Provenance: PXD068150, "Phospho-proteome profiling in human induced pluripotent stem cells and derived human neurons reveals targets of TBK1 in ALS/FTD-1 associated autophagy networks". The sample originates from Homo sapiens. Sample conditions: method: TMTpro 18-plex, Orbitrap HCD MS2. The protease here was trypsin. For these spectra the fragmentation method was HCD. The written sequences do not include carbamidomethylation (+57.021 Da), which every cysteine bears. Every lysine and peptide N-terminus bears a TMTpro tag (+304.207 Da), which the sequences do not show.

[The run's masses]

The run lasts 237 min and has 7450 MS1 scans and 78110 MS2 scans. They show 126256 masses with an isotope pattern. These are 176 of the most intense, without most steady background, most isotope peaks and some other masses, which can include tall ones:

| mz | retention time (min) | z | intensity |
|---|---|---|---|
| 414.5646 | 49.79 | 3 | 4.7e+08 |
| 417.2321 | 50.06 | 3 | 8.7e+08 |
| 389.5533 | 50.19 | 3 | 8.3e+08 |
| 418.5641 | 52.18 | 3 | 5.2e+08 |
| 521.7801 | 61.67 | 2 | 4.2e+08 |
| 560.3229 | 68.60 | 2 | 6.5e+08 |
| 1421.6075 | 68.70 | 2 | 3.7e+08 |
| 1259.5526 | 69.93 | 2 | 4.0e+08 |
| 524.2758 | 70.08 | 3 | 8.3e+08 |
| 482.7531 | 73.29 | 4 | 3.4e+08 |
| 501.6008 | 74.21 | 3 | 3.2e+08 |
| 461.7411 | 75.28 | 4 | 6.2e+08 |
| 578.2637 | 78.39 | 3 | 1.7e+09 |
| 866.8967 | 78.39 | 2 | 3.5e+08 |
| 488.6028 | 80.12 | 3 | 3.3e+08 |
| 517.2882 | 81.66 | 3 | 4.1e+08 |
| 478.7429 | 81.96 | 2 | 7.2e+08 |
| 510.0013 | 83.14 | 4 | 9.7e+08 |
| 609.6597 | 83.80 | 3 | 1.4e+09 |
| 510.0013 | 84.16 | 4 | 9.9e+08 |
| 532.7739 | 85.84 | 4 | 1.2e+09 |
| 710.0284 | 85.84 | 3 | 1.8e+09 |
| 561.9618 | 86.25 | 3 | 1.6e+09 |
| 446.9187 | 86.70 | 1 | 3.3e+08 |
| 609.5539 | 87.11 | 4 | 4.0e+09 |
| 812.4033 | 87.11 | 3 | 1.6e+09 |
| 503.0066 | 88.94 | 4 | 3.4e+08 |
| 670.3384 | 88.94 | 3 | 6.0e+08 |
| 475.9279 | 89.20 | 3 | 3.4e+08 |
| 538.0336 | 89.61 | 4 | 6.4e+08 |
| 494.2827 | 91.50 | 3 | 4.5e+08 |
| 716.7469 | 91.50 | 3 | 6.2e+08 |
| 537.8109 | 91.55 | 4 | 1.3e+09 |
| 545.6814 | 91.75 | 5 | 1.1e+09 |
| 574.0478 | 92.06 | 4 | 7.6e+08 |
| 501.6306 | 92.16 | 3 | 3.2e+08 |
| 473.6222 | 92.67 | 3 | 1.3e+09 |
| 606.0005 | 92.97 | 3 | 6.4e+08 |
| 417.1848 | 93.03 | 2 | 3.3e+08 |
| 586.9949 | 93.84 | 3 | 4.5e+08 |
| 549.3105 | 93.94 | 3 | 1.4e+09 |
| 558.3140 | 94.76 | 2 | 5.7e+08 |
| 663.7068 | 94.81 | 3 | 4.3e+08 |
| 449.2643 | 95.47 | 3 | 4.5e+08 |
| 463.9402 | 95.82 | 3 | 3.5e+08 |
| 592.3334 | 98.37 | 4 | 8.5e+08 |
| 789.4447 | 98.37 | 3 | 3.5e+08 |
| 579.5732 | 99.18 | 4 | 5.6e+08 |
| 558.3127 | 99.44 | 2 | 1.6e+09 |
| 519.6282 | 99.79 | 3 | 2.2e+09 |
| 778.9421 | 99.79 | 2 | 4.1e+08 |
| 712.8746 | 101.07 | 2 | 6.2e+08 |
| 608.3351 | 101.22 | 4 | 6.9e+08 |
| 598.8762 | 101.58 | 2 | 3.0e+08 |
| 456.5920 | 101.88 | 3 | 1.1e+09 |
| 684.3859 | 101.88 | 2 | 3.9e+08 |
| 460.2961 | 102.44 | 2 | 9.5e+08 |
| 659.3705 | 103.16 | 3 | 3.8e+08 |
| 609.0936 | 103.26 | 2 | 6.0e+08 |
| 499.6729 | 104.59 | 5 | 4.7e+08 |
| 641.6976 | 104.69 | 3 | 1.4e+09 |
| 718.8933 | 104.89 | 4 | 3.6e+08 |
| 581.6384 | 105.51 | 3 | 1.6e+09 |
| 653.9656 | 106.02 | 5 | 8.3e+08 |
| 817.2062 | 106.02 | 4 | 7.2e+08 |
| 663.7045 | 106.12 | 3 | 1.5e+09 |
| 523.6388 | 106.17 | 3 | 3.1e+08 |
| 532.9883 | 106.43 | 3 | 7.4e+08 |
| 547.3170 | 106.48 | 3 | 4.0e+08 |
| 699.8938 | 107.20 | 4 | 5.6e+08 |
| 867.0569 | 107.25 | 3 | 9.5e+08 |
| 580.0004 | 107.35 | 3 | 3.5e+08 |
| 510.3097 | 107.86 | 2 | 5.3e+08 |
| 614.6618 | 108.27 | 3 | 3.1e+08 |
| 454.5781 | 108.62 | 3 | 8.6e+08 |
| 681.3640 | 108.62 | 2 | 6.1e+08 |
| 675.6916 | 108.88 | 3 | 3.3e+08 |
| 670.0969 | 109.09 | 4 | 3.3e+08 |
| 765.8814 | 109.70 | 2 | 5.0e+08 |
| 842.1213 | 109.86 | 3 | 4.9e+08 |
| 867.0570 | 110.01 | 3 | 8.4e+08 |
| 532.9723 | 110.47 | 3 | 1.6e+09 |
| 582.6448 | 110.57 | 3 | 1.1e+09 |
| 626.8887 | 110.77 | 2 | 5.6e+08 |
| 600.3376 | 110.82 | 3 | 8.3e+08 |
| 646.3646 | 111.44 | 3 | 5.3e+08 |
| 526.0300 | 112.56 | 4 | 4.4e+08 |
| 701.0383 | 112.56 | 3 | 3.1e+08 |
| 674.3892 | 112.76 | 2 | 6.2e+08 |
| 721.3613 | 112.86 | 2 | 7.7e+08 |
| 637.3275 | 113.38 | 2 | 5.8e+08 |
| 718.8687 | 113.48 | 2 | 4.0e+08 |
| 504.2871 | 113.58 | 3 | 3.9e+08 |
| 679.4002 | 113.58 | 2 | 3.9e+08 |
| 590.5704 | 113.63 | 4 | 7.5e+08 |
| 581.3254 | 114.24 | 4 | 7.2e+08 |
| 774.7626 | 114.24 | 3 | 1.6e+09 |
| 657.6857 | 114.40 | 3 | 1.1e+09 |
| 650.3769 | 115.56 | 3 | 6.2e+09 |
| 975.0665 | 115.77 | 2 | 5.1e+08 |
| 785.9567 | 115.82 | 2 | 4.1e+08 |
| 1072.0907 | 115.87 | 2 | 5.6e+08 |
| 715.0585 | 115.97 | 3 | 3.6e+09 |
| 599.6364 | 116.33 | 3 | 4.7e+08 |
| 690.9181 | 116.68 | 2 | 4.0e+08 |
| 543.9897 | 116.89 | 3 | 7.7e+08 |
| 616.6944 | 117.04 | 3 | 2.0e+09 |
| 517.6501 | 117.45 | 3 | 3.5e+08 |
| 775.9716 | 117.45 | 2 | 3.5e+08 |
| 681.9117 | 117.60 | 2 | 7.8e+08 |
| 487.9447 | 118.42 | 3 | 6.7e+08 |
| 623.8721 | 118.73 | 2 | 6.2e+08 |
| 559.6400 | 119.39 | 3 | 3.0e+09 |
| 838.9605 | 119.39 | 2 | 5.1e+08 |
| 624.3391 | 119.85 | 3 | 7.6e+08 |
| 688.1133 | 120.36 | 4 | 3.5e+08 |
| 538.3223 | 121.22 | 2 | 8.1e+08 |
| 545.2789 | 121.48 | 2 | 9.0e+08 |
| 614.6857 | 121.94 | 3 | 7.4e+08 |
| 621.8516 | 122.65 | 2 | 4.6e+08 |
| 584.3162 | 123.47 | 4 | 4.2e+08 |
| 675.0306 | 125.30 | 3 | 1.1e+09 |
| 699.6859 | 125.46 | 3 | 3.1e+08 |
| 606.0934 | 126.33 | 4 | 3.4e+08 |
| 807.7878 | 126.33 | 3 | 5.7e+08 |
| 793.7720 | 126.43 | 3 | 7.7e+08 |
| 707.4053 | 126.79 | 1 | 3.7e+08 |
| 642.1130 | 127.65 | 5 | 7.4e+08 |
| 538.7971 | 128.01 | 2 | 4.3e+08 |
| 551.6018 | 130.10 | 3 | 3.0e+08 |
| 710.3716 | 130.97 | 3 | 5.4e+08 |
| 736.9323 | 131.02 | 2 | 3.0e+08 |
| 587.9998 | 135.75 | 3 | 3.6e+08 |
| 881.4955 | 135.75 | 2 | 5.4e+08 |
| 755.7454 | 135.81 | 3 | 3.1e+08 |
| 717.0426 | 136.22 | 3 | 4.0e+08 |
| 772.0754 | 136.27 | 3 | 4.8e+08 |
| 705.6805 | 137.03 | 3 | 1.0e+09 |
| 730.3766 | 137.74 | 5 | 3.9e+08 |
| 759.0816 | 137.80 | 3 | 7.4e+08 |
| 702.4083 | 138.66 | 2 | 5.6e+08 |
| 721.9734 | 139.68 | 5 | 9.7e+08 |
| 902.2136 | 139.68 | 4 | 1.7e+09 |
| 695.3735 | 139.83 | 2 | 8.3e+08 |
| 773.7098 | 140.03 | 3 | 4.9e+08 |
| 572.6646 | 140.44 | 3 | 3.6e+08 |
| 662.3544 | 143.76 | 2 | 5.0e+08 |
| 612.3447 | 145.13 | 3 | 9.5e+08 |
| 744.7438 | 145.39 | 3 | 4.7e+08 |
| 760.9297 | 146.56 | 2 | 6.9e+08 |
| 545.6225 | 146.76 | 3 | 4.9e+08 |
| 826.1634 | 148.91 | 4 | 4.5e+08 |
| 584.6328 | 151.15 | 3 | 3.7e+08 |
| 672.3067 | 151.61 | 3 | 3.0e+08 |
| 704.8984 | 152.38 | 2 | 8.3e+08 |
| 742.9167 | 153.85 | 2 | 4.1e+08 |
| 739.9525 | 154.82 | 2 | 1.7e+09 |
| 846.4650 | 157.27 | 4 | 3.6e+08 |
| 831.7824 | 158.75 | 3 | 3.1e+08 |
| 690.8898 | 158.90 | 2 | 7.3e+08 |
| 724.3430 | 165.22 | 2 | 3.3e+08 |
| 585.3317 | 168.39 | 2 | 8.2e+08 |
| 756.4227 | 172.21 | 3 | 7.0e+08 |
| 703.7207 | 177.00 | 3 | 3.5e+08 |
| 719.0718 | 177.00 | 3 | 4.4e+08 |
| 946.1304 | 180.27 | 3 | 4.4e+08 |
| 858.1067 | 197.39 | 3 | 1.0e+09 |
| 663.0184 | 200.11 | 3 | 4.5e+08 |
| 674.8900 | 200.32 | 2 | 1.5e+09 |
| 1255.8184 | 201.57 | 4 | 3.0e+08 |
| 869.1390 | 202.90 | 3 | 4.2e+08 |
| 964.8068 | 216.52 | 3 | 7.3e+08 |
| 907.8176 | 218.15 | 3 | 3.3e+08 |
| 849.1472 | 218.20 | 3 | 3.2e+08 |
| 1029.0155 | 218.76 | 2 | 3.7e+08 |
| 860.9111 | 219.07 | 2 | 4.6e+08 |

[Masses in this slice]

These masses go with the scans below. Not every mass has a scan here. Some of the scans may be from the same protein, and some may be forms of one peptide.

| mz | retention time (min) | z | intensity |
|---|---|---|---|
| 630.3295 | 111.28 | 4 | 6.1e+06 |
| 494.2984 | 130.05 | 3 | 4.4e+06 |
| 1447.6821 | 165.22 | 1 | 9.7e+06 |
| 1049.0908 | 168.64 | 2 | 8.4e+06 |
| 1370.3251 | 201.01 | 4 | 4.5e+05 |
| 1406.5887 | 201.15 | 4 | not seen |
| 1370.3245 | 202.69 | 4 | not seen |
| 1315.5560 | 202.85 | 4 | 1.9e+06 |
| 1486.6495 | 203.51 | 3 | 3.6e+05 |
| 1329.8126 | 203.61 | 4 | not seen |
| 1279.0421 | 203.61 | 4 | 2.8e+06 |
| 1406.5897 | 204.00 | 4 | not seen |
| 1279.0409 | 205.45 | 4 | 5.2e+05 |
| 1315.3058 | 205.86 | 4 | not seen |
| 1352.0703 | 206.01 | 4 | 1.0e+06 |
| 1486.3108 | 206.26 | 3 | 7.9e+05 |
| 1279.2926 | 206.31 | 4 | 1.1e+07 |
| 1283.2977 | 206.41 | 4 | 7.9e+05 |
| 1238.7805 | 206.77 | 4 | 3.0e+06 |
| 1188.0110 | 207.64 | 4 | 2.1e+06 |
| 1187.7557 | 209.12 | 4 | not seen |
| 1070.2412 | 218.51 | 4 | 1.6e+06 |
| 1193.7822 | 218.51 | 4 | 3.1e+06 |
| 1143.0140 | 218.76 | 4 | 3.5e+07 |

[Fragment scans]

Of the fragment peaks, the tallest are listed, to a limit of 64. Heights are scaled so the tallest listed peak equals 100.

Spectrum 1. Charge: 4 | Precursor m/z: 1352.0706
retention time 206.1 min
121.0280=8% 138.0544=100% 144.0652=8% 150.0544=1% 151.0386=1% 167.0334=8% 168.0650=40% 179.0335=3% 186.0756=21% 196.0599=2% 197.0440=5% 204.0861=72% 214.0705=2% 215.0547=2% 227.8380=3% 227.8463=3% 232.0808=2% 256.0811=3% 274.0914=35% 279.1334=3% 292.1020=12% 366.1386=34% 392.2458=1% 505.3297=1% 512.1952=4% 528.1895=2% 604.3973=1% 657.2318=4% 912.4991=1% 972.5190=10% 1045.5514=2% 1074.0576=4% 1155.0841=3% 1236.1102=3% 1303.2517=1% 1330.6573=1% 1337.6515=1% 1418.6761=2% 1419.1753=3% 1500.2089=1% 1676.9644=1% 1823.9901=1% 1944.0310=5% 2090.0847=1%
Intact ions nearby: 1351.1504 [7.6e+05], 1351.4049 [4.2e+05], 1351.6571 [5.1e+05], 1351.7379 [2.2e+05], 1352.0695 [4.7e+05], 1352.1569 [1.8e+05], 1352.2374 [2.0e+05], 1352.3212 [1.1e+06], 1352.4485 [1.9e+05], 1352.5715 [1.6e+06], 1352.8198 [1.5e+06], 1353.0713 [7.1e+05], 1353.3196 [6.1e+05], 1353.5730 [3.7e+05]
Putative IDs:
1. SLVTQYLN(+3663.29)ATGNR at M+1 (prob. 0.90)
From: Amino acid transporter heavy chain SLC3A2 (SLC3A2, P08195)
What each peak is:
392.2458: b1 +S
505.3297: b2 +L
604.3973: b3 +V
138.0544: oxonium HexNAc fragment
144.0652: oxonium HexNAc fragment
168.0650: oxonium HexNAc-2H2O
186.0756: oxonium HexNAc-H2O
204.0861: oxonium HexNAc
274.0914: oxonium NeuAc-H2O
292.1020: oxonium NeuAc
366.1386: oxonium HexHexNAc
512.1952: oxonium HexHexNAcFuc
528.1895: oxonium Hex2HexNAc
657.2318: oxonium HexHexNAcNeuAc
972.5190: Y1^2
1045.5514: Y1+Fuc^2
1074.0576: Y2^2
1155.0841: Y3^2
1236.1102: Y4^2
1944.0310: Y1
2090.0847: Y1+Fuc

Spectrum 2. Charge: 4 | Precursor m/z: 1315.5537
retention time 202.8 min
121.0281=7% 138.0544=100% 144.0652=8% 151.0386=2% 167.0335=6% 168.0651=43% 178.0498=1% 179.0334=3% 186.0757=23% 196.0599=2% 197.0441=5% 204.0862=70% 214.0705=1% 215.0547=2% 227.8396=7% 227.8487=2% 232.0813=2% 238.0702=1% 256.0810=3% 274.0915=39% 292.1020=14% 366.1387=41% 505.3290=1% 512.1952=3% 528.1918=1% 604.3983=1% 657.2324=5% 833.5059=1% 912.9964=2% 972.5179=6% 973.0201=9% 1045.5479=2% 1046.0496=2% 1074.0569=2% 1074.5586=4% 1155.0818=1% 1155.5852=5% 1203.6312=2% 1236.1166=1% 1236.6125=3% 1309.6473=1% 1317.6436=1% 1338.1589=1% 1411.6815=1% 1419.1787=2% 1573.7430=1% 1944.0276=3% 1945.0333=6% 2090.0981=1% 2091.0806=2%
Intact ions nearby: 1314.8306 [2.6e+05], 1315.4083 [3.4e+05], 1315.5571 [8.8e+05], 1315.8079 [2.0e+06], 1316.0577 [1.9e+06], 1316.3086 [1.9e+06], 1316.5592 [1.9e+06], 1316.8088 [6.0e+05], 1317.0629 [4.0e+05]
Putative IDs:
1. SLVTQYLNATGNR carrying about 3518 Da of N-glycan of unsettled composition (prob. 0.90)
From: Amino acid transporter heavy chain SLC3A2 (SLC3A2, P08195)
What each peak is:
1236.6125: y11
505.3290: b2 +SL
604.3983: b3 +V
833.5059: b5 +TQ
138.0544: oxonium HexNAc fragment
144.0652: oxonium HexNAc fragment
168.0651: oxonium HexNAc-2H2O
186.0757: oxonium HexNAc-H2O
204.0862: oxonium HexNAc
274.0915: oxonium NeuAc-H2O
292.1020: oxonium NeuAc
366.1387: oxonium HexHexNAc
512.1952: oxonium HexHexNAcFuc
528.1918: oxonium Hex2HexNAc
657.2324: oxonium HexHexNAcNeuAc
972.5179: Y1^2
1045.5479: Y1+Fuc^2
1074.0569: Y2^2
1155.0818: Y3^2
1236.1166: Y4^2
1944.0276: Y1
2090.0981: Y1+Fuc
973.0201: Y1^2 13C
1046.0496: Y1+Fuc^2 13C
1074.5586: Y2^2 13C
1945.0333: Y1 13C

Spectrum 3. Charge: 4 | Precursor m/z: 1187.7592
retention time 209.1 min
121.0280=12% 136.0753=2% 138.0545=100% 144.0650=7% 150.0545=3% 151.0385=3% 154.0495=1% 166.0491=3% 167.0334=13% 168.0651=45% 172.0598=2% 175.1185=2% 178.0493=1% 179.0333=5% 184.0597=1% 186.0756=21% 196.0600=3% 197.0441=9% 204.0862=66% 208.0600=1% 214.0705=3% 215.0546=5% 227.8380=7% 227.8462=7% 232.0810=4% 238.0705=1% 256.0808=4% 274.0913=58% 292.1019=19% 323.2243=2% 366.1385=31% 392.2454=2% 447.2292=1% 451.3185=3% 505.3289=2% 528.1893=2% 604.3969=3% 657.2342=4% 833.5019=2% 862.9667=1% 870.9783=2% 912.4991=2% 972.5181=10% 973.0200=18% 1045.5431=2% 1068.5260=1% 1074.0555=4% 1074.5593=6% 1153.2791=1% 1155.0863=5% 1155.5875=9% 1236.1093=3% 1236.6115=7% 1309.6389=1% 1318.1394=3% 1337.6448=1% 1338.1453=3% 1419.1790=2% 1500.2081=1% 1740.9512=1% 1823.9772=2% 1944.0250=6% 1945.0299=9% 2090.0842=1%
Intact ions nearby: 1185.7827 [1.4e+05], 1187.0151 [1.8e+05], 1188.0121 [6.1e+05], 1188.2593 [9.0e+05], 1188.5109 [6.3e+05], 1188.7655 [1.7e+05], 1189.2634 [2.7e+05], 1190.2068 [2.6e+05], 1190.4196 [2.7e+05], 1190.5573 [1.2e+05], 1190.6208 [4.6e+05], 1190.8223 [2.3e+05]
Putative IDs:
1. SLVTQYLN(+3007.06)ATGNR (prob. 0.90)
From: Amino acid transporter heavy chain SLC3A2 (SLC3A2, P08195)
What each peak is:
175.1185: y1 +R
447.2292: y4 +TGN
392.2454: b1 +S
505.3289: b2 +L
604.3969: b3 +V
833.5019: b5 +TQ
138.0545: oxonium HexNAc fragment
144.0650: oxonium HexNAc fragment
168.0651: oxonium HexNAc-2H2O
186.0756: oxonium HexNAc-H2O
204.0862: oxonium HexNAc
274.0913: oxonium NeuAc-H2O
292.1019: oxonium NeuAc
366.1385: oxonium HexHexNAc
528.1893: oxonium Hex2HexNAc
657.2342: oxonium HexHexNAcNeuAc
870.9783: Y0^2
972.5181: Y1^2
1045.5431: Y1+Fuc^2
1074.0555: Y2^2
1155.0863: Y3^2
1236.1093: Y4^2
1740.9512: Y0
1944.0250: Y1
2090.0842: Y1+Fuc
136.0753: immonium Y
973.0200: Y1^2 13C
1074.5593: Y2^2 13C
1155.5875: Y3^2 13C
1236.6115: Y4^2 13C
1945.0299: Y1 13C

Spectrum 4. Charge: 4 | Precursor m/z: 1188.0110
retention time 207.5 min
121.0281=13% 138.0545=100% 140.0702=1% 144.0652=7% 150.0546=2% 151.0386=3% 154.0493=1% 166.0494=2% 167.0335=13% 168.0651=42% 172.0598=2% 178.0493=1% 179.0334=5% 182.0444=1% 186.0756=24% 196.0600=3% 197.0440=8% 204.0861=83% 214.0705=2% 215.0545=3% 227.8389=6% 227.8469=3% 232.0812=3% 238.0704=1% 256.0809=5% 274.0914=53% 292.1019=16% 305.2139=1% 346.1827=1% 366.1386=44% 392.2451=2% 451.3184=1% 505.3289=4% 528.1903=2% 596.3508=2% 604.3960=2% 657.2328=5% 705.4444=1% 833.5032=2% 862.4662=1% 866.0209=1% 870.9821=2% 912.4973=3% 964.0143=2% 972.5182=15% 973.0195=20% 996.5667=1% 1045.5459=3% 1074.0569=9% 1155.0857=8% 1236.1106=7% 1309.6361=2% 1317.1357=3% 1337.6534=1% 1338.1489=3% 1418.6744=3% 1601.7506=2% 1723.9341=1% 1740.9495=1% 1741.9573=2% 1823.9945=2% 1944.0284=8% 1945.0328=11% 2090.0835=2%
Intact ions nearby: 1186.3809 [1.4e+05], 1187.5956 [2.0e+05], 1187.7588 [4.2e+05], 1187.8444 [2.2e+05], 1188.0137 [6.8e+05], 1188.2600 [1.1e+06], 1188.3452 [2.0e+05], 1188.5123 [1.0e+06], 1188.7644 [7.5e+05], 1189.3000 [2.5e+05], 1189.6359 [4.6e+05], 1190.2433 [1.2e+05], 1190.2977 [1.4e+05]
Putative IDs:
1. SLVTQYLN(+3007.06)ATGNR at M+1 (prob. 0.90)
From: Amino acid transporter heavy chain SLC3A2 (SLC3A2, P08195)
What each peak is:
346.1827: y3 +GNR
392.2451: b1 +S
505.3289: b2 +L
604.3960: b3 +V
705.4444: b4 +T
833.5032: b5 +Q
996.5667: b6 +Y
138.0545: oxonium HexNAc fragment
144.0652: oxonium HexNAc fragment
168.0651: oxonium HexNAc-2H2O
186.0756: oxonium HexNAc-H2O
204.0861: oxonium HexNAc
274.0914: oxonium NeuAc-H2O
292.1019: oxonium NeuAc
366.1386: oxonium HexHexNAc
528.1903: oxonium Hex2HexNAc
657.2328: oxonium HexHexNAcNeuAc
870.9821: Y0^2
972.5182: Y1^2
1045.5459: Y1+Fuc^2
1074.0569: Y2^2
1155.0857: Y3^2
1236.1106: Y4^2
1317.1357: Y5^2
1740.9495: Y0
1944.0284: Y1
2090.0835: Y1+Fuc
305.2139: tag ion
973.0195: Y1^2 13C
1741.9573: Y0 13C
1945.0328: Y1 13C

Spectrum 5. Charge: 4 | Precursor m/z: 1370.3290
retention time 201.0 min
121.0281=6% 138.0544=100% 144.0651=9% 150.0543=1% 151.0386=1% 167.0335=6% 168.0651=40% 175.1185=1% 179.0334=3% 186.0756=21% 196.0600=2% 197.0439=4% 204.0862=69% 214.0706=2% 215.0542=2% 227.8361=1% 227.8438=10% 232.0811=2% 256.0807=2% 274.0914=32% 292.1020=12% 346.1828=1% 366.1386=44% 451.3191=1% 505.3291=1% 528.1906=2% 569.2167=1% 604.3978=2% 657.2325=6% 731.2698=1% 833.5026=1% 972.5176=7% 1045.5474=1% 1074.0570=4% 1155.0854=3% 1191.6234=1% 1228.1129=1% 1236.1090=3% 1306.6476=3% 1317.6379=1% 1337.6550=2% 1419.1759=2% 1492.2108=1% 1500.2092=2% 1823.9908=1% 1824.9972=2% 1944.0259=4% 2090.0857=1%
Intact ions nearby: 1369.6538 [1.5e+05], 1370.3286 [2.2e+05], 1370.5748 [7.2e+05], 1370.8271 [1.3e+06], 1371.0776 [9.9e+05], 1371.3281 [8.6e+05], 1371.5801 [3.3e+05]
Putative IDs:
1. SLVTQYLNATGNR, glycosylated (about 3737 Da of glycan, composition uncertain) (prob. 0.90)
From: Amino acid transporter heavy chain SLC3A2 (SLC3A2, P08195)
What each peak is:
175.1185: y1 +R
346.1828: y3 +GN
505.3291: b2 +SL
604.3978: b3 +V
833.5026: b5 +TQ
138.0544: oxonium HexNAc fragment
144.0651: oxonium HexNAc fragment
168.0651: oxonium HexNAc-2H2O
186.0756: oxonium HexNAc-H2O
204.0862: oxonium HexNAc
274.0914: oxonium NeuAc-H2O
292.1020: oxonium NeuAc
366.1386: oxonium HexHexNAc
528.1906: oxonium Hex2HexNAc
657.2325: oxonium HexHexNAcNeuAc
972.5176: Y1^2
1045.5474: Y1+Fuc^2
1074.0570: Y2^2
1155.0854: Y3^2
1236.1090: Y4^2
1944.0259: Y1
2090.0857: Y1+Fuc

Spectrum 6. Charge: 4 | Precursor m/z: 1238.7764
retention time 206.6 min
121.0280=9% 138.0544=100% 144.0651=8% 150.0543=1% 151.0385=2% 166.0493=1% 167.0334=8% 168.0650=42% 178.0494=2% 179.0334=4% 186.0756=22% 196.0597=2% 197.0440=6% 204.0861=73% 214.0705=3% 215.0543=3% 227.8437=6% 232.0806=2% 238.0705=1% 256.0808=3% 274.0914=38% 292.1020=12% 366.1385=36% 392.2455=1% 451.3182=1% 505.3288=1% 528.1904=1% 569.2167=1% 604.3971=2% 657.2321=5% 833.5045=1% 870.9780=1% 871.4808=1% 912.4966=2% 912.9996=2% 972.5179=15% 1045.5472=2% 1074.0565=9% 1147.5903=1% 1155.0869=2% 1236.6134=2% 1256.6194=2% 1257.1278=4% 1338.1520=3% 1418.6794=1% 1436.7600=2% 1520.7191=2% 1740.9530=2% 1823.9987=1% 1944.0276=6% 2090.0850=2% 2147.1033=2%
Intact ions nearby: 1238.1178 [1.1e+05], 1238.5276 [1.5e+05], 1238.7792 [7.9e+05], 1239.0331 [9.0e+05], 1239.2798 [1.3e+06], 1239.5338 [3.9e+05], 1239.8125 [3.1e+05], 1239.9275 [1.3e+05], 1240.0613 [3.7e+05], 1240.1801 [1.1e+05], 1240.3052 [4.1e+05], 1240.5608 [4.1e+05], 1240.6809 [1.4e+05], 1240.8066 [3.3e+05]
Putative IDs:
1. SLVTQYLN(+3210.14)ATGNR at M+1 (prob. 0.90)
From: Amino acid transporter heavy chain SLC3A2 (SLC3A2, P08195)
What each peak is:
392.2455: b1 +S
505.3288: b2 +L
604.3971: b3 +V
833.5045: b5 +TQ
138.0544: oxonium HexNAc fragment
144.0651: oxonium HexNAc fragment
168.0650: oxonium HexNAc-2H2O
186.0756: oxonium HexNAc-H2O
204.0861: oxonium HexNAc
274.0914: oxonium NeuAc-H2O
292.1020: oxonium NeuAc
366.1385: oxonium HexHexNAc
528.1904: oxonium Hex2HexNAc
657.2321: oxonium HexHexNAcNeuAc
870.9780: Y0^2
972.5179: Y1^2
1045.5472: Y1+Fuc^2
1074.0565: Y2^2
1155.0869: Y3^2
1740.9530: Y0
1944.0276: Y1
2090.0850: Y1+Fuc
2147.1033: Y2
871.4808: Y0^2 13C

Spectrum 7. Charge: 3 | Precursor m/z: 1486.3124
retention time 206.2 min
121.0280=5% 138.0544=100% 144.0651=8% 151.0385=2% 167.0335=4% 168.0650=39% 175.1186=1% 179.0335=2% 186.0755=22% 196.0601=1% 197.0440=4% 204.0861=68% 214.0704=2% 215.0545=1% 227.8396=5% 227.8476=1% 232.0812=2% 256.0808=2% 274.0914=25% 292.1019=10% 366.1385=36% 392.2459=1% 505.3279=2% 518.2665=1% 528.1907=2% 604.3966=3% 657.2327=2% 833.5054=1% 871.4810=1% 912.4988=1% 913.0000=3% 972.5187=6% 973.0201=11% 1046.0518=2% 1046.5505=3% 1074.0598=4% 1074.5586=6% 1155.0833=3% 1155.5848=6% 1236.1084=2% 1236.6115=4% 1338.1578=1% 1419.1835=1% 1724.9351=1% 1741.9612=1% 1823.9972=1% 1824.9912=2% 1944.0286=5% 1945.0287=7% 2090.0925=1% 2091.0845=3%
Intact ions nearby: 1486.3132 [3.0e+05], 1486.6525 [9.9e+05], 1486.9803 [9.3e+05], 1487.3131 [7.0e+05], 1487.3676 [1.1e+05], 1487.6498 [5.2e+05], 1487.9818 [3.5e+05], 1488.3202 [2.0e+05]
Putative IDs:
1. SLVTQYLN(+2715.96)ATGNR (prob. 0.90)
From: Amino acid transporter heavy chain SLC3A2 (SLC3A2, P08195)
What each peak is:
175.1186: y1 +R
518.2665: y5
392.2459: b1 +S
505.3279: b2 +L
604.3966: b3 +V
833.5054: b5 +TQ
138.0544: oxonium HexNAc fragment
144.0651: oxonium HexNAc fragment
168.0650: oxonium HexNAc-2H2O
186.0755: oxonium HexNAc-H2O
204.0861: oxonium HexNAc
274.0914: oxonium NeuAc-H2O
292.1019: oxonium NeuAc
366.1385: oxonium HexHexNAc
528.1907: oxonium Hex2HexNAc
657.2327: oxonium HexHexNAcNeuAc
972.5187: Y1^2
1074.0598: Y2^2
1155.0833: Y3^2
1236.1084: Y4^2
1944.0286: Y1
2090.0925: Y1+Fuc
973.0201: Y1^2 13C
1074.5586: Y2^2 13C
1155.5848: Y3^2 13C
1236.6115: Y4^2 13C
1945.0287: Y1 13C
2091.0845: Y1+Fuc 13C

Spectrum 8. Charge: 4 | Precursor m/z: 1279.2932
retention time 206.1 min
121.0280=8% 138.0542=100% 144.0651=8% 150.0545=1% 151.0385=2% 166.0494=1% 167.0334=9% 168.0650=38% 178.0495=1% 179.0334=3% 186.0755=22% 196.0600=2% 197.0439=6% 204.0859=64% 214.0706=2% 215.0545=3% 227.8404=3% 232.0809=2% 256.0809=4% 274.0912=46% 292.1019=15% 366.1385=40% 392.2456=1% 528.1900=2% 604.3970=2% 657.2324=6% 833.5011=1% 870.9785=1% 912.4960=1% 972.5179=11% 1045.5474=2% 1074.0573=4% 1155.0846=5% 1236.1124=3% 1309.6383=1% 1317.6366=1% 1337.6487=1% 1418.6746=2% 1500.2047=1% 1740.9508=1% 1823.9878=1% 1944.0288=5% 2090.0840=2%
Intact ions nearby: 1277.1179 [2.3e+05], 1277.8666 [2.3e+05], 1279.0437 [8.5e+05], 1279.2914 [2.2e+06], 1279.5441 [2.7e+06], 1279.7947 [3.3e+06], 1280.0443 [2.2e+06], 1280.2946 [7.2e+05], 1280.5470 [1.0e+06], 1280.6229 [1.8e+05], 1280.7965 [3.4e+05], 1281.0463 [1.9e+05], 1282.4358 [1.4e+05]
Putative IDs:
1. SLVTQYLN(+3372.19)ATGNR at M+1 (prob. 0.90)
From: Amino acid transporter heavy chain SLC3A2 (SLC3A2, P08195)
What each peak is:
392.2456: b1 +S
604.3970: b3 +LV
833.5011: b5 +TQ
138.0542: oxonium HexNAc fragment
144.0651: oxonium HexNAc fragment
168.0650: oxonium HexNAc-2H2O
186.0755: oxonium HexNAc-H2O
204.0859: oxonium HexNAc
274.0912: oxonium NeuAc-H2O
292.1019: oxonium NeuAc
366.1385: oxonium HexHexNAc
528.1900: oxonium Hex2HexNAc
657.2324: oxonium HexHexNAcNeuAc
870.9785: Y0^2
972.5179: Y1^2
1045.5474: Y1+Fuc^2
1074.0573: Y2^2
1155.0846: Y3^2
1236.1124: Y4^2
1740.9508: Y0
1944.0288: Y1
2090.0840: Y1+Fuc

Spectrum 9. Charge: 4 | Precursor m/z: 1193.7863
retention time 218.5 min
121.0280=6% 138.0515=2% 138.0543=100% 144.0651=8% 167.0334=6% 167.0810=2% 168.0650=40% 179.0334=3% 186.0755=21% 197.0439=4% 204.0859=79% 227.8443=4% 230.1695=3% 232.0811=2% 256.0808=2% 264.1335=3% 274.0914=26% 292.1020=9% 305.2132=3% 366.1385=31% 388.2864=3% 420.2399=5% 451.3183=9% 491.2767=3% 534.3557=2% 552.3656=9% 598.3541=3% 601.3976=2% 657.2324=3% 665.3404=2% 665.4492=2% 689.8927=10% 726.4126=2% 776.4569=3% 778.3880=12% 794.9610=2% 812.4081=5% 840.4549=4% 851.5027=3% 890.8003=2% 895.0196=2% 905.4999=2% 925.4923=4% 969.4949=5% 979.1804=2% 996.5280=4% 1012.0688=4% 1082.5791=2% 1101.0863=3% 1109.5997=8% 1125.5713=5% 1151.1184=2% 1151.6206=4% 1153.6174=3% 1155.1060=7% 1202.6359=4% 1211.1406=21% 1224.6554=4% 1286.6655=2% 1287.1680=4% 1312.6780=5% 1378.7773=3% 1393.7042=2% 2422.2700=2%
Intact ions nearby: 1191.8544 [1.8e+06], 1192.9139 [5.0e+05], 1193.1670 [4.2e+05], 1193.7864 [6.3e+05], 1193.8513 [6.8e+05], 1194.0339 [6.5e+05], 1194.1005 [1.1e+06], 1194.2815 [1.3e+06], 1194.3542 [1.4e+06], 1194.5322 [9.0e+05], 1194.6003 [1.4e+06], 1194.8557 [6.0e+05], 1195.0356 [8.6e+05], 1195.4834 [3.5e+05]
Putative IDs:
1. DASSFLAEWQNITK, glycosylated (about 2554 Da of glycan, composition uncertain) (prob. 0.90)
From: Amino acid transporter heavy chain SLC3A2 (SLC3A2, P08195)
What each peak is:
451.3183: y1 +K
552.3656: y2 +T
665.4492: y3 +I
420.2399: b1 +D
491.2767: b2 +A
665.3404: b4 +SS
812.4081: b5 +F
925.4923: b6 +L
996.5280: b7 +A
1125.5713: b8 +E
534.3557: y2-H2O
138.0543: oxonium HexNAc fragment
144.0651: oxonium HexNAc fragment
168.0650: oxonium HexNAc-2H2O
186.0755: oxonium HexNAc-H2O
204.0859: oxonium HexNAc
274.0914: oxonium NeuAc-H2O
292.1020: oxonium NeuAc
366.1385: oxonium HexHexNAc
657.2324: oxonium HexHexNAcNeuAc
778.3880: Y5^4
1109.5997: Y0^2
1211.1406: Y1^2
1312.6780: Y2^2
1393.7042: Y3^2
305.2132: tag ion

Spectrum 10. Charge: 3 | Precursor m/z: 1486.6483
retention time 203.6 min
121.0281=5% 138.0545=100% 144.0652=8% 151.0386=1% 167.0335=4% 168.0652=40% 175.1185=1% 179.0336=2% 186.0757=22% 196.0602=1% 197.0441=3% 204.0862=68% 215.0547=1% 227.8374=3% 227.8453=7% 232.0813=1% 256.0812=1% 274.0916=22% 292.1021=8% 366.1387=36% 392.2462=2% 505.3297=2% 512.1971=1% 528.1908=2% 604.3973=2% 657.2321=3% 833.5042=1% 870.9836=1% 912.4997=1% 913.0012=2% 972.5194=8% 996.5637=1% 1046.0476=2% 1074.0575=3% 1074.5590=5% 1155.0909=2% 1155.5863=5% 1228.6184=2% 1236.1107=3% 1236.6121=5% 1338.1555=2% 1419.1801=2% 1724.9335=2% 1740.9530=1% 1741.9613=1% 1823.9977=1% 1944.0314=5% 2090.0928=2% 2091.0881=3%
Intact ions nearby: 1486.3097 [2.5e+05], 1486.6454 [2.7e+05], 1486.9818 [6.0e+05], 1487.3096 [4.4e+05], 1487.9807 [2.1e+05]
Putative IDs:
1. SLVTQYLN(+2715.96)ATGNR at M+1 (prob. 0.90)
From: Amino acid transporter heavy chain SLC3A2 (SLC3A2, P08195)
What each peak is:
175.1185: y1 +R
392.2462: b1 +S
505.3297: b2 +L
604.3973: b3 +V
833.5042: b5 +TQ
996.5637: b6 +Y
138.0545: oxonium HexNAc fragment
144.0652: oxonium HexNAc fragment
168.0652: oxonium HexNAc-2H2O
186.0757: oxonium HexNAc-H2O
204.0862: oxonium HexNAc
274.0916: oxonium NeuAc-H2O
292.1021: oxonium NeuAc
366.1387: oxonium HexHexNAc
512.1971: oxonium HexHexNAcFuc
528.1908: oxonium Hex2HexNAc
657.2321: oxonium HexHexNAcNeuAc
870.9836: Y0^2
972.5194: Y1^2
1074.0575: Y2^2
1155.0909: Y3^2
1236.1107: Y4^2
1740.9530: Y0
1944.0314: Y1
2090.0928: Y1+Fuc
1074.5590: Y2^2 13C
1155.5863: Y3^2 13C
1236.6121: Y4^2 13C
1741.9613: Y0 13C
2091.0881: Y1+Fuc 13C

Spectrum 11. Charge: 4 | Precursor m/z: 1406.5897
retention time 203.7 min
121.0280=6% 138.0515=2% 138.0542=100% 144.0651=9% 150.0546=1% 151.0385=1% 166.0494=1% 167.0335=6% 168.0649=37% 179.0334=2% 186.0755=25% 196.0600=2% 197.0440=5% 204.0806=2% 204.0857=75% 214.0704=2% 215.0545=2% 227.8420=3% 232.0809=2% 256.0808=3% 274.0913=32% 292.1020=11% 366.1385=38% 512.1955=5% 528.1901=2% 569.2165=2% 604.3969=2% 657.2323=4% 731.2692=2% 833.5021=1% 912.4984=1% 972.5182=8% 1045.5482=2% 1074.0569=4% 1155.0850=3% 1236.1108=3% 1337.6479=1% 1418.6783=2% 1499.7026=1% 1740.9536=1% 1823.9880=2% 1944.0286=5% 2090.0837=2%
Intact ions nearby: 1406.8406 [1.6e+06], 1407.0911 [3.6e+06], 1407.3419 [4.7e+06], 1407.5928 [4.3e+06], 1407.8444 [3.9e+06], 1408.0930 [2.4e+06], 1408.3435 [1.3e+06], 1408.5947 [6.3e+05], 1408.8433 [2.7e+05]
Putative IDs: unidentified

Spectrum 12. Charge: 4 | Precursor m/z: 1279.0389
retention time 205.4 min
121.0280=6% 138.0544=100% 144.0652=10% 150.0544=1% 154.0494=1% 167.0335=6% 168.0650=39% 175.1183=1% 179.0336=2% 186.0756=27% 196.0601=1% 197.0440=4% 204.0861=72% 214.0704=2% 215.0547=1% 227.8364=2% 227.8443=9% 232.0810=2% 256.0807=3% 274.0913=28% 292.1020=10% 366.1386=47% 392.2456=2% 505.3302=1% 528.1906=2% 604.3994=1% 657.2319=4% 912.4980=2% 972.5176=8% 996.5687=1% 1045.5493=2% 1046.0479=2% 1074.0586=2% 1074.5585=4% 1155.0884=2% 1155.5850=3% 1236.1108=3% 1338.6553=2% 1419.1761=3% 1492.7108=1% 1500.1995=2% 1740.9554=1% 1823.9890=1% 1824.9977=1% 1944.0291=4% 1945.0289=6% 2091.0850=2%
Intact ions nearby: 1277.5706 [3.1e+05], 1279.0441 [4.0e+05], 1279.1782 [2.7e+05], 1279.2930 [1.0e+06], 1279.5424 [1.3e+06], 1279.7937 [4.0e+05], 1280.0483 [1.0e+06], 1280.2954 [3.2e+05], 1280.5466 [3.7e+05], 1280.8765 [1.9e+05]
Putative IDs:
1. SLVTQYLN(+3372.19)ATGNR (prob. 0.90)
From: Amino acid transporter heavy chain SLC3A2 (SLC3A2, P08195)
What each peak is:
175.1183: y1 +R
392.2456: b1 +S
505.3302: b2 +L
604.3994: b3 +V
996.5687: b6 +TQY
138.0544: oxonium HexNAc fragment
144.0652: oxonium HexNAc fragment
168.0650: oxonium HexNAc-2H2O
186.0756: oxonium HexNAc-H2O
204.0861: oxonium HexNAc
274.0913: oxonium NeuAc-H2O
292.1020: oxonium NeuAc
366.1386: oxonium HexHexNAc
528.1906: oxonium Hex2HexNAc
657.2319: oxonium HexHexNAcNeuAc
972.5176: Y1^2
1045.5493: Y1+Fuc^2
1074.0586: Y2^2
1155.0884: Y3^2
1236.1108: Y4^2
1740.9554: Y0
1944.0291: Y1
1046.0479: Y1+Fuc^2 13C
1074.5585: Y2^2 13C
1155.5850: Y3^2 13C
1945.0289: Y1 13C

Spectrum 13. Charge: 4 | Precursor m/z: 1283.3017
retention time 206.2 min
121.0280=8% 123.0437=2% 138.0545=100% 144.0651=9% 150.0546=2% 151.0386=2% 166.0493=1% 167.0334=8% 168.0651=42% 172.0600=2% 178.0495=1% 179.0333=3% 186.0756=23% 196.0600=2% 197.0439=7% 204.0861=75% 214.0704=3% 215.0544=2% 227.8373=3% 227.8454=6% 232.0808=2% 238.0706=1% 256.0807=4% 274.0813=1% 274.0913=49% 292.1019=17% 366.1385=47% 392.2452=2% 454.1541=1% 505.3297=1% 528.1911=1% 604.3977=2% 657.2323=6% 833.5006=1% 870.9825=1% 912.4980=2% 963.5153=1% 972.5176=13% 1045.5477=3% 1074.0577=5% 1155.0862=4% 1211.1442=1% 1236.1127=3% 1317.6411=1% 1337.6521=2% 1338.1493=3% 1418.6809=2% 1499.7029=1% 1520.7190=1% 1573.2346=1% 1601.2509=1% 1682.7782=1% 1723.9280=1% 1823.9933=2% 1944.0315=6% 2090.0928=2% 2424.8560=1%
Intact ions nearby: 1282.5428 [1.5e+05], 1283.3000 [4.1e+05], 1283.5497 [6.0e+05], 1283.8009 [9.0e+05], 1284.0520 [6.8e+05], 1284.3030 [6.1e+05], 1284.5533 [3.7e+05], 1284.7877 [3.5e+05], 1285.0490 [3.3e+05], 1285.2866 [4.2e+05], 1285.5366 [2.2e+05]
Putative IDs:
1. SLVTQYLNATGNR carrying about 3389 Da of N-glycan of unsettled composition (prob. 0.90)
From: Amino acid transporter heavy chain SLC3A2 (SLC3A2, P08195)
What each peak is:
392.2452: b1 +S
505.3297: b2 +L
604.3977: b3 +V
833.5006: b5 +TQ
138.0545: oxonium HexNAc fragment
144.0651: oxonium HexNAc fragment
168.0651: oxonium HexNAc-2H2O
186.0756: oxonium HexNAc-H2O
204.0861: oxonium HexNAc
274.0913: oxonium NeuAc-H2O
292.1019: oxonium NeuAc
366.1385: oxonium HexHexNAc
528.1911: oxonium Hex2HexNAc
657.2323: oxonium HexHexNAcNeuAc
870.9825: Y0^2
972.5176: Y1^2
1045.5477: Y1+Fuc^2
1074.0577: Y2^2
1155.0862: Y3^2
1236.1127: Y4^2
1944.0315: Y1
2090.0928: Y1+Fuc

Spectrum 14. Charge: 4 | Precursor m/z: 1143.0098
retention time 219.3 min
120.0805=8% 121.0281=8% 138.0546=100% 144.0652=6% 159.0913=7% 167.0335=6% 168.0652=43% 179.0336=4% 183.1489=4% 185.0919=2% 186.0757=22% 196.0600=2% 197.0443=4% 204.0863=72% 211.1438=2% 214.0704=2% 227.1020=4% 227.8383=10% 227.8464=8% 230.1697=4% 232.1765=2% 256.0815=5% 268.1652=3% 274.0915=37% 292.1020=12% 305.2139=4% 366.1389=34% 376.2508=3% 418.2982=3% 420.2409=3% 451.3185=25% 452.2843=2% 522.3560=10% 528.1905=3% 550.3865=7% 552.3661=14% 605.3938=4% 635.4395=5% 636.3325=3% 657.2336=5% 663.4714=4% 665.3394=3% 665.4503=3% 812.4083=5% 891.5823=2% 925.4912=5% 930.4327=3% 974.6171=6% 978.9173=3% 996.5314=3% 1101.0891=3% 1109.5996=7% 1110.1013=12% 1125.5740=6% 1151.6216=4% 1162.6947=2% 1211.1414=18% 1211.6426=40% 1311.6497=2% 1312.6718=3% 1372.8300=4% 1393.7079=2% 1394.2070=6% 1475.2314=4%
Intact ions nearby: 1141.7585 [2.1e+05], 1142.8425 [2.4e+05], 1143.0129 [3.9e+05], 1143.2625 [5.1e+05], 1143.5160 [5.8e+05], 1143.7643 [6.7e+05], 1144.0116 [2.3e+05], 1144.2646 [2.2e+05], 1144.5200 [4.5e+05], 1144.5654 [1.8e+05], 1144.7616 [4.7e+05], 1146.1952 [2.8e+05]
Putative IDs:
1. DASSFLAEWQNITK carrying about 2351 Da of N-glycan of unsettled composition (prob. 0.90)
From: Amino acid transporter heavy chain SLC3A2 (SLC3A2, P08195)
What each peak is:
451.3185: y1 +K
552.3661: y2 +T
665.4503: y3 +I
420.2409: b1 +D
665.3394: b4 +ASS
812.4083: b5 +F
925.4912: b6 +L
996.5314: b7 +A
1125.5740: b8 +E
1311.6497: b9 +W
138.0546: oxonium HexNAc fragment
144.0652: oxonium HexNAc fragment
168.0652: oxonium HexNAc-2H2O
186.0757: oxonium HexNAc-H2O
204.0863: oxonium HexNAc
366.1389: oxonium HexHexNAc
528.1905: oxonium Hex2HexNAc
1109.5996: Y0^2
1211.1414: Y1^2
1312.6718: Y2^2
1393.7079: Y3^2
120.0805: immonium F
159.0913: immonium W
305.2139: tag ion
1110.1013: Y0^2 13C
1211.6426: Y1^2 13C
1394.2070: Y3^2 13C

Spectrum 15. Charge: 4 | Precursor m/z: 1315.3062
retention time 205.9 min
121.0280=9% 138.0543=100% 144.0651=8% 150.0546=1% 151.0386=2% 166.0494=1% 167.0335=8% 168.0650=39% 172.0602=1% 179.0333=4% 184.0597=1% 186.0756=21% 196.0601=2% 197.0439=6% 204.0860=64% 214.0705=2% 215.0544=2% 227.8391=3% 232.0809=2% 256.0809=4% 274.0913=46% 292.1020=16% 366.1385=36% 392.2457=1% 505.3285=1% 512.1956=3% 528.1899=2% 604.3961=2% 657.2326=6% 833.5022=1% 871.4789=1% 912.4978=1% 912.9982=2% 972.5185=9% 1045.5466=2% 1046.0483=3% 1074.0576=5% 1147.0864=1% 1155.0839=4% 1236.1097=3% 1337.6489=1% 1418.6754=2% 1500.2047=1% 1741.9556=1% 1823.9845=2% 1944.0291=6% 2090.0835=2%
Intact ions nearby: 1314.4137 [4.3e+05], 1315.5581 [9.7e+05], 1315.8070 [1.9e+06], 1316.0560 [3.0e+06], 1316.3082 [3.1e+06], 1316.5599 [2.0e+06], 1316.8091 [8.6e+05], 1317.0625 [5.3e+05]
Putative IDs:
1. SLVTQYLNATGNR, glycosylated (about 3517 Da of glycan, composition uncertain) (prob. 0.90)
From: Amino acid transporter heavy chain SLC3A2 (SLC3A2, P08195)
What each peak is:
392.2457: b1 +S
505.3285: b2 +L
604.3961: b3 +V
833.5022: b5 +TQ
138.0543: oxonium HexNAc fragment
144.0651: oxonium HexNAc fragment
168.0650: oxonium HexNAc-2H2O
186.0756: oxonium HexNAc-H2O
204.0860: oxonium HexNAc
274.0913: oxonium NeuAc-H2O
292.1020: oxonium NeuAc
366.1385: oxonium HexHexNAc
528.1899: oxonium Hex2HexNAc
657.2326: oxonium HexHexNAcNeuAc
972.5185: Y1^2
1074.0576: Y2^2
1155.0839: Y3^2
1236.1097: Y4^2
1944.0291: Y1

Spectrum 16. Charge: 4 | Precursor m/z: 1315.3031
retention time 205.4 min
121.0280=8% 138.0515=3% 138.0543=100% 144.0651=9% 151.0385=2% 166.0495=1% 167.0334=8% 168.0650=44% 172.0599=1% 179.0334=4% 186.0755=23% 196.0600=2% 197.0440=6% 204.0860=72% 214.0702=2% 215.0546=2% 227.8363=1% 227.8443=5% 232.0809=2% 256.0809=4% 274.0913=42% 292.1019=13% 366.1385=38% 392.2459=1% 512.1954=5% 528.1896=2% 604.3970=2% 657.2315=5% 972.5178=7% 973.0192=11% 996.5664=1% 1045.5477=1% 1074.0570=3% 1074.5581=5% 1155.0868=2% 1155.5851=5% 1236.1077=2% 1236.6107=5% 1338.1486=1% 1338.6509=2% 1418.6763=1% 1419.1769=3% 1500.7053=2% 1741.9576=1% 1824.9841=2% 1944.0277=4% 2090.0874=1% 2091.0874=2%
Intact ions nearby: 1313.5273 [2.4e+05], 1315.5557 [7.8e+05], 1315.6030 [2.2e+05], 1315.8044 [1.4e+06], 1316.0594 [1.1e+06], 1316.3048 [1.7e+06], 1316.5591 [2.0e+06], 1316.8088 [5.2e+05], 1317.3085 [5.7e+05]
Putative IDs:
1. SLVTQYLNATGNR carrying about 3517 Da of N-glycan of unsettled composition (prob. 0.90)
From: Amino acid transporter heavy chain SLC3A2 (SLC3A2, P08195)
What each peak is:
1236.6107: y11
392.2459: b1 +S
604.3970: b3 +LV
996.5664: b6 +TQY
138.0543: oxonium HexNAc fragment
144.0651: oxonium HexNAc fragment
168.0650: oxonium HexNAc-2H2O
186.0755: oxonium HexNAc-H2O
204.0860: oxonium HexNAc
274.0913: oxonium NeuAc-H2O
292.1019: oxonium NeuAc
366.1385: oxonium HexHexNAc
528.1896: oxonium Hex2HexNAc
657.2315: oxonium HexHexNAcNeuAc
972.5178: Y1^2
1074.0570: Y2^2
1155.0868: Y3^2
1236.1077: Y4^2
1944.0277: Y1
973.0192: Y1^2 13C
1074.5581: Y2^2 13C
1155.5851: Y3^2 13C

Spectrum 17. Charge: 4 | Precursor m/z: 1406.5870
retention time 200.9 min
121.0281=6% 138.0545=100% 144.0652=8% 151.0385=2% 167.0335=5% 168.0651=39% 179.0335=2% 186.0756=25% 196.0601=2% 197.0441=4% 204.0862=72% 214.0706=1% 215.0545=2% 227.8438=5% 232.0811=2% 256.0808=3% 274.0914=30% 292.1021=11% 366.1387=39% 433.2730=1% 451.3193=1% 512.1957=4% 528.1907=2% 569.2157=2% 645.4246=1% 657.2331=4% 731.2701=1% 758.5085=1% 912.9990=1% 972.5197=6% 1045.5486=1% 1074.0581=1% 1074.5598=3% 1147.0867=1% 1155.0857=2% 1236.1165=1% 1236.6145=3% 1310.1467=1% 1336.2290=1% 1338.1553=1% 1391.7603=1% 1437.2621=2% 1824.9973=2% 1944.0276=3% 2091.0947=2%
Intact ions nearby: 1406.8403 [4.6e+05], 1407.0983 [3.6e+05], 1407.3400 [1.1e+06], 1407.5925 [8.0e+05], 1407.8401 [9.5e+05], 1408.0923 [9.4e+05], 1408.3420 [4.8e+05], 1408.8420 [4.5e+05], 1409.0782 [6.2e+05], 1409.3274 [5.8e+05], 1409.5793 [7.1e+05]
Putative IDs: unknown

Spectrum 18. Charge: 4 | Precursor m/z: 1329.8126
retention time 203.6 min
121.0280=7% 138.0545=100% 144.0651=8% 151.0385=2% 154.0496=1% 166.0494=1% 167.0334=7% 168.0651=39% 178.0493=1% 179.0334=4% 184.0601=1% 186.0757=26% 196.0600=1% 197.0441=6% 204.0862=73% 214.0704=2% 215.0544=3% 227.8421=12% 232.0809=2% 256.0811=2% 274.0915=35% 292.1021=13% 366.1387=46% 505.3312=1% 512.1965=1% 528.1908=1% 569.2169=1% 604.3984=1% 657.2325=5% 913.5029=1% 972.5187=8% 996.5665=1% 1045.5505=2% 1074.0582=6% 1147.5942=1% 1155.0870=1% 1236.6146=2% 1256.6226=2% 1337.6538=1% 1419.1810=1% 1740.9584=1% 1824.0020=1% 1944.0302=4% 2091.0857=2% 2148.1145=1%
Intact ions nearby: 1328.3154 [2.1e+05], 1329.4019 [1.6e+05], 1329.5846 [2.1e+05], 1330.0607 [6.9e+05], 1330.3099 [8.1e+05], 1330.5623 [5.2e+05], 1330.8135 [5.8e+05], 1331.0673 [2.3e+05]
Putative IDs:
1. SLVTQYLN(+3575.27)ATGNR (prob. 0.90)
From: Amino acid transporter heavy chain SLC3A2 (SLC3A2, P08195)
What each peak is:
1236.6146: y11
505.3312: b2 +SL
604.3984: b3 +V
996.5665: b6 +TQY
138.0545: oxonium HexNAc fragment
144.0651: oxonium HexNAc fragment
168.0651: oxonium HexNAc-2H2O
186.0757: oxonium HexNAc-H2O
204.0862: oxonium HexNAc
274.0915: oxonium NeuAc-H2O
292.1021: oxonium NeuAc
366.1387: oxonium HexHexNAc
512.1965: oxonium HexHexNAcFuc
528.1908: oxonium Hex2HexNAc
657.2325: oxonium HexHexNAcNeuAc
972.5187: Y1^2
1045.5505: Y1+Fuc^2
1074.0582: Y2^2
1155.0870: Y3^2
1740.9584: Y0
1944.0302: Y1

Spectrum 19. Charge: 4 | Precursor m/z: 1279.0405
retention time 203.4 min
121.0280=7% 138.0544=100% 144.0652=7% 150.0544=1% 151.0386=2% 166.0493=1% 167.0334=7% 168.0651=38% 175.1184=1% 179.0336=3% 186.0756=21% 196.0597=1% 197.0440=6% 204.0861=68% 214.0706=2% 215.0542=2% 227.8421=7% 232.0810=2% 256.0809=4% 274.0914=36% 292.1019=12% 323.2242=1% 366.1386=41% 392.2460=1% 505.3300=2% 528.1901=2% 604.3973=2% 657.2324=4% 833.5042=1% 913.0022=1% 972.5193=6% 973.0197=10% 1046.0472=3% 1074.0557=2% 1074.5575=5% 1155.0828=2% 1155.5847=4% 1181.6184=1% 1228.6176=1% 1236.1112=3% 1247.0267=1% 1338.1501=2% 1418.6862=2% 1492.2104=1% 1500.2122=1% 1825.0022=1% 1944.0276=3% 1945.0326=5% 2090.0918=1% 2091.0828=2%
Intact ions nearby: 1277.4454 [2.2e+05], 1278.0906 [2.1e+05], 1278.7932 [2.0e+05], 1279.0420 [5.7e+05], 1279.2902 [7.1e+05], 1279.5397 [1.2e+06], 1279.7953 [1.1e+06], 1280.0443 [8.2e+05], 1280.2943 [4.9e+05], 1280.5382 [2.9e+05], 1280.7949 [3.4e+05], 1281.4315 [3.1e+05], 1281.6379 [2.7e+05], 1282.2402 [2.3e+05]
Putative IDs:
1. SLVTQYLN(+3372.19)ATGNR (prob. 0.90)
From: Amino acid transporter heavy chain SLC3A2 (SLC3A2, P08195)
What each peak is:
175.1184: y1 +R
392.2460: b1 +S
505.3300: b2 +L
604.3973: b3 +V
833.5042: b5 +TQ
138.0544: oxonium HexNAc fragment
144.0652: oxonium HexNAc fragment
168.0651: oxonium HexNAc-2H2O
186.0756: oxonium HexNAc-H2O
204.0861: oxonium HexNAc
274.0914: oxonium NeuAc-H2O
292.1019: oxonium NeuAc
366.1386: oxonium HexHexNAc
528.1901: oxonium Hex2HexNAc
657.2324: oxonium HexHexNAcNeuAc
972.5193: Y1^2
1074.0557: Y2^2
1155.0828: Y3^2
1236.1112: Y4^2
1944.0276: Y1
2090.0918: Y1+Fuc
973.0197: Y1^2 13C
1074.5575: Y2^2 13C
1155.5847: Y3^2 13C
1945.0326: Y1 13C
2091.0828: Y1+Fuc 13C

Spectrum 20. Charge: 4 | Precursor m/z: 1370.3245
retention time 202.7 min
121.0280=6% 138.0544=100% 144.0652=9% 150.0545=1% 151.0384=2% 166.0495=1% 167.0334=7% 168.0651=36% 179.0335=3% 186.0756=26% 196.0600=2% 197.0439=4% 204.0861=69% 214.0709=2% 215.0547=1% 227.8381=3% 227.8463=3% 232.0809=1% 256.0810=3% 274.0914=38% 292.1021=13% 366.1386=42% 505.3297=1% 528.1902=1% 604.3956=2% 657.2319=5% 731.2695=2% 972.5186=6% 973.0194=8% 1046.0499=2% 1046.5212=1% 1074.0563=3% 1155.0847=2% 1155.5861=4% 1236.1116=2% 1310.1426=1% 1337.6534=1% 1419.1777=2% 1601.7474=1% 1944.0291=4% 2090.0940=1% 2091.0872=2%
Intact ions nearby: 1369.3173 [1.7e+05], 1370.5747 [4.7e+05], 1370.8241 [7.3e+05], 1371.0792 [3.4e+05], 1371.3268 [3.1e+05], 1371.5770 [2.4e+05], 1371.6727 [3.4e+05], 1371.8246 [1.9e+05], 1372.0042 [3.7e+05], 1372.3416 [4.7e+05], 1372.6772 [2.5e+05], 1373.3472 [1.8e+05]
Putative IDs: unknown

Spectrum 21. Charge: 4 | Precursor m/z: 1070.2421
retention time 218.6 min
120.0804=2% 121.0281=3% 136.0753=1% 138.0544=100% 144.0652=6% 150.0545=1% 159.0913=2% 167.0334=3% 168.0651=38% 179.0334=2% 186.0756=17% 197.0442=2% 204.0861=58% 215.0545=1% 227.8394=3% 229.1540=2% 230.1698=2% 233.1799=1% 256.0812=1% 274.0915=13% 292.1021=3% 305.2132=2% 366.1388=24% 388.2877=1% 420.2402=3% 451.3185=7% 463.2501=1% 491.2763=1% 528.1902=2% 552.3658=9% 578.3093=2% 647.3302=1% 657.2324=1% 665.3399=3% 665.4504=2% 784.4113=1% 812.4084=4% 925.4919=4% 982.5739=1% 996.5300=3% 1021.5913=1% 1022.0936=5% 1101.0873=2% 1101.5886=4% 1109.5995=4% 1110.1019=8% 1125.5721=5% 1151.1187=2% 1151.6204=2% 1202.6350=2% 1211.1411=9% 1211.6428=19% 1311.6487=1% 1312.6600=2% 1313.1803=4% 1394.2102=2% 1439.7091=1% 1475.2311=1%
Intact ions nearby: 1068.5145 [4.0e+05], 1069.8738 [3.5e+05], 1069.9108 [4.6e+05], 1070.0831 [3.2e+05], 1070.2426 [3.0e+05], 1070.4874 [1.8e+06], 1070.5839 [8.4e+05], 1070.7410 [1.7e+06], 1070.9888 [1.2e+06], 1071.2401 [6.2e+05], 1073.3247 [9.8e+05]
Putative IDs:
1. DASSFLAEWQNITK plus an N-glycan near 2060 Da; its composition is open (prob. 0.90)
From: Amino acid transporter heavy chain SLC3A2 (SLC3A2, P08195)
What each peak is:
451.3185: y1 +K
552.3658: y2 +T
665.4504: y3 +I
420.2402: b1 +D
491.2763: b2 +A
578.3093: b3 +S
665.3399: b4 +S
812.4084: b5 +F
925.4919: b6 +L
996.5300: b7 +A
1125.5721: b8 +E
1311.6487: b9 +W
1439.7091: b10 +Q
647.3302: b4-H2O
784.4113: a5
138.0544: oxonium HexNAc fragment
144.0652: oxonium HexNAc fragment
168.0651: oxonium HexNAc-2H2O
186.0756: oxonium HexNAc-H2O
204.0861: oxonium HexNAc
274.0915: oxonium NeuAc-H2O
292.1021: oxonium NeuAc
366.1388: oxonium HexHexNAc
528.1902: oxonium Hex2HexNAc
657.2324: oxonium HexHexNAcNeuAc
1109.5995: Y0^2
1211.1411: Y1^2
120.0804: immonium F
159.0913: immonium W
305.2132: tag ion
1110.1019: Y0^2 13C
1211.6428: Y1^2 13C
1312.6600: b9 13C

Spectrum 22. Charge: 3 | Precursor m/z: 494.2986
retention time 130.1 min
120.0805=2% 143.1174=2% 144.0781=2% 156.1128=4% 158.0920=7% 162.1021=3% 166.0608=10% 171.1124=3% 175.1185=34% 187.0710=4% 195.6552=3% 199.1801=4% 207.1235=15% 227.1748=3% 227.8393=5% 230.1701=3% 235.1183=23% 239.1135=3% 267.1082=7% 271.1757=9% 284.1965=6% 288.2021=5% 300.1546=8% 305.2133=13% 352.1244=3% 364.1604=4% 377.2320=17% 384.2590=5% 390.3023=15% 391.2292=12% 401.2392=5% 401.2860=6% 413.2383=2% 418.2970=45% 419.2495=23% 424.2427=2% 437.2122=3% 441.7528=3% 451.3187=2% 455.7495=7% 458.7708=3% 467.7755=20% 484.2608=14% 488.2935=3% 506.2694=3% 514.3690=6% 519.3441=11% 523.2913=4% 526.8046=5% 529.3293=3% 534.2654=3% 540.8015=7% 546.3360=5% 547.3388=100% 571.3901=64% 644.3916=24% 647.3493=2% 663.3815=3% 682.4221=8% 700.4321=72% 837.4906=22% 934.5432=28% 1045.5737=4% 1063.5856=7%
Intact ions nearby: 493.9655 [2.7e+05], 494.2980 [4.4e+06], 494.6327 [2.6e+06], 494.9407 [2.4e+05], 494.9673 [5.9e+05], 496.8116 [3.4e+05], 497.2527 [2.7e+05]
Putative IDs:
1. LEPHEGLLLR (prob. 0.99)
From: Amino acid transporter heavy chain SLC3A2 (SLC3A2, P08195)
What each peak is:
175.1185: y1 +R
288.2021: y2 +L
401.2860: y3 +L
514.3690: y4 +L
571.3901: y5 +G
700.4321: y6 +E
837.4906: y7 +H
419.2495: y7^2
934.5432: y8 +P
467.7755: y8^2
1063.5856: y9 +E
418.2970: b1 +L
547.3388: b2 +E
644.3916: b3 +P
391.2292: b4^2 +H
455.7495: b5^2 +E
484.2608: b6^2 +G
540.8015: b7^2 +L
158.0920: y1-NH3
271.1757: y2-NH3
384.2590: y3-NH3
682.4221: y6-H2O
458.7708: y8-H2O^2
1045.5737: y9-H2O
523.2913: y9-H2O^2
529.3293: b2-H2O
390.3023: a1
519.3441: a2
488.2935: parent-H2O^3
143.1174: int(GL-CO)
171.1124: int(GL)
187.0710: int(EG)
199.1801: int(LL-CO)
207.1235: int(PH-CO)
227.1748: int(LL)
235.1183: int(PH)
239.1135: int(HE-CO)
267.1082: int(HE)
284.1965: int(GLL)
300.1546: int(EGL)
364.1604: int(EPH)
413.2383: int(EGLL)
437.2122: int(HEGL)
534.2654: int(PHEGL)
647.3493: int(PHEGLL)
305.2133: tag ion

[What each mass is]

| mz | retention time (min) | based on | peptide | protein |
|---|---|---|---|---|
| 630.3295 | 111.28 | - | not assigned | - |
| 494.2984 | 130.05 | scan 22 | LEPHEGLLLR | SLC3A2 |
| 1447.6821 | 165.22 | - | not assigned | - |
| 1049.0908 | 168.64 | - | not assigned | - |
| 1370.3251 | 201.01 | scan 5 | SLVTQYLNATGNR plus an N-glycan near 3737 Da; its composition is open | SLC3A2 |
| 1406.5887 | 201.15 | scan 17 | not assigned | - |
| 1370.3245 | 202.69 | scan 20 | not assigned | - |
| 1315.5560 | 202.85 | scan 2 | SLVTQYLNATGNR carrying about 3518 Da of N-glycan of unsettled composition | SLC3A2 |
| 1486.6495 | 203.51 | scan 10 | SLVTQYLN(+2715.96)ATGNR at M+1 | SLC3A2 |
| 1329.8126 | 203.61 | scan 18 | SLVTQYLN(+3575.27)ATGNR | SLC3A2 |
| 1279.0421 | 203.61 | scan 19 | SLVTQYLN(+3372.19)ATGNR | SLC3A2 |
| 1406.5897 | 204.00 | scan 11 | not assigned | - |
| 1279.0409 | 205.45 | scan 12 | SLVTQYLN(+3372.19)ATGNR | SLC3A2 |
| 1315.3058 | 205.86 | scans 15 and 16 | SLVTQYLNATGNR plus an N-glycan near 3517 Da; its composition is open | SLC3A2 |
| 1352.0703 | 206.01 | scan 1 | SLVTQYLN(+3663.29)ATGNR at M+1 | SLC3A2 |
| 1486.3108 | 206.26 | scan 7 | SLVTQYLN(+2715.96)ATGNR | SLC3A2 |
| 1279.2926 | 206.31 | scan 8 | SLVTQYLN(+3372.19)ATGNR at M+1 | SLC3A2 |
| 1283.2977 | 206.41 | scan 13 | SLVTQYLNATGNR plus an N-glycan near 3389 Da; its composition is open | SLC3A2 |
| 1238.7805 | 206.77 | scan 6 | SLVTQYLN(+3210.14)ATGNR at M+1 | SLC3A2 |
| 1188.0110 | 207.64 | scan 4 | SLVTQYLN(+3007.06)ATGNR at M+1 | SLC3A2 |
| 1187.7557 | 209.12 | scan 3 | SLVTQYLN(+3007.06)ATGNR | SLC3A2 |
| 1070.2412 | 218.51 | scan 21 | DASSFLAEWQNITK, glycosylated (about 2060 Da of glycan, composition uncertain) | SLC3A2 |
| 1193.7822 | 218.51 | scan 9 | DASSFLAEWQNITK plus an N-glycan near 2554 Da; its composition is open | SLC3A2 |
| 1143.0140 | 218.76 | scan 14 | DASSFLAEWQNITK carrying about 2351 Da of N-glycan of unsettled composition | SLC3A2 |

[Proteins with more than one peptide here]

- Scans 1, 2, 3, 4, 5, 6, 7, 8, 9, 10, 12, 13, 14, 15, 16, 18, 19, 21 and 22: 3 peptides of Amino acid transporter heavy chain SLC3A2 (SLC3A2, P08195). These scans cover residues 355-368, 417-429 and 616-625 of its 630 residues.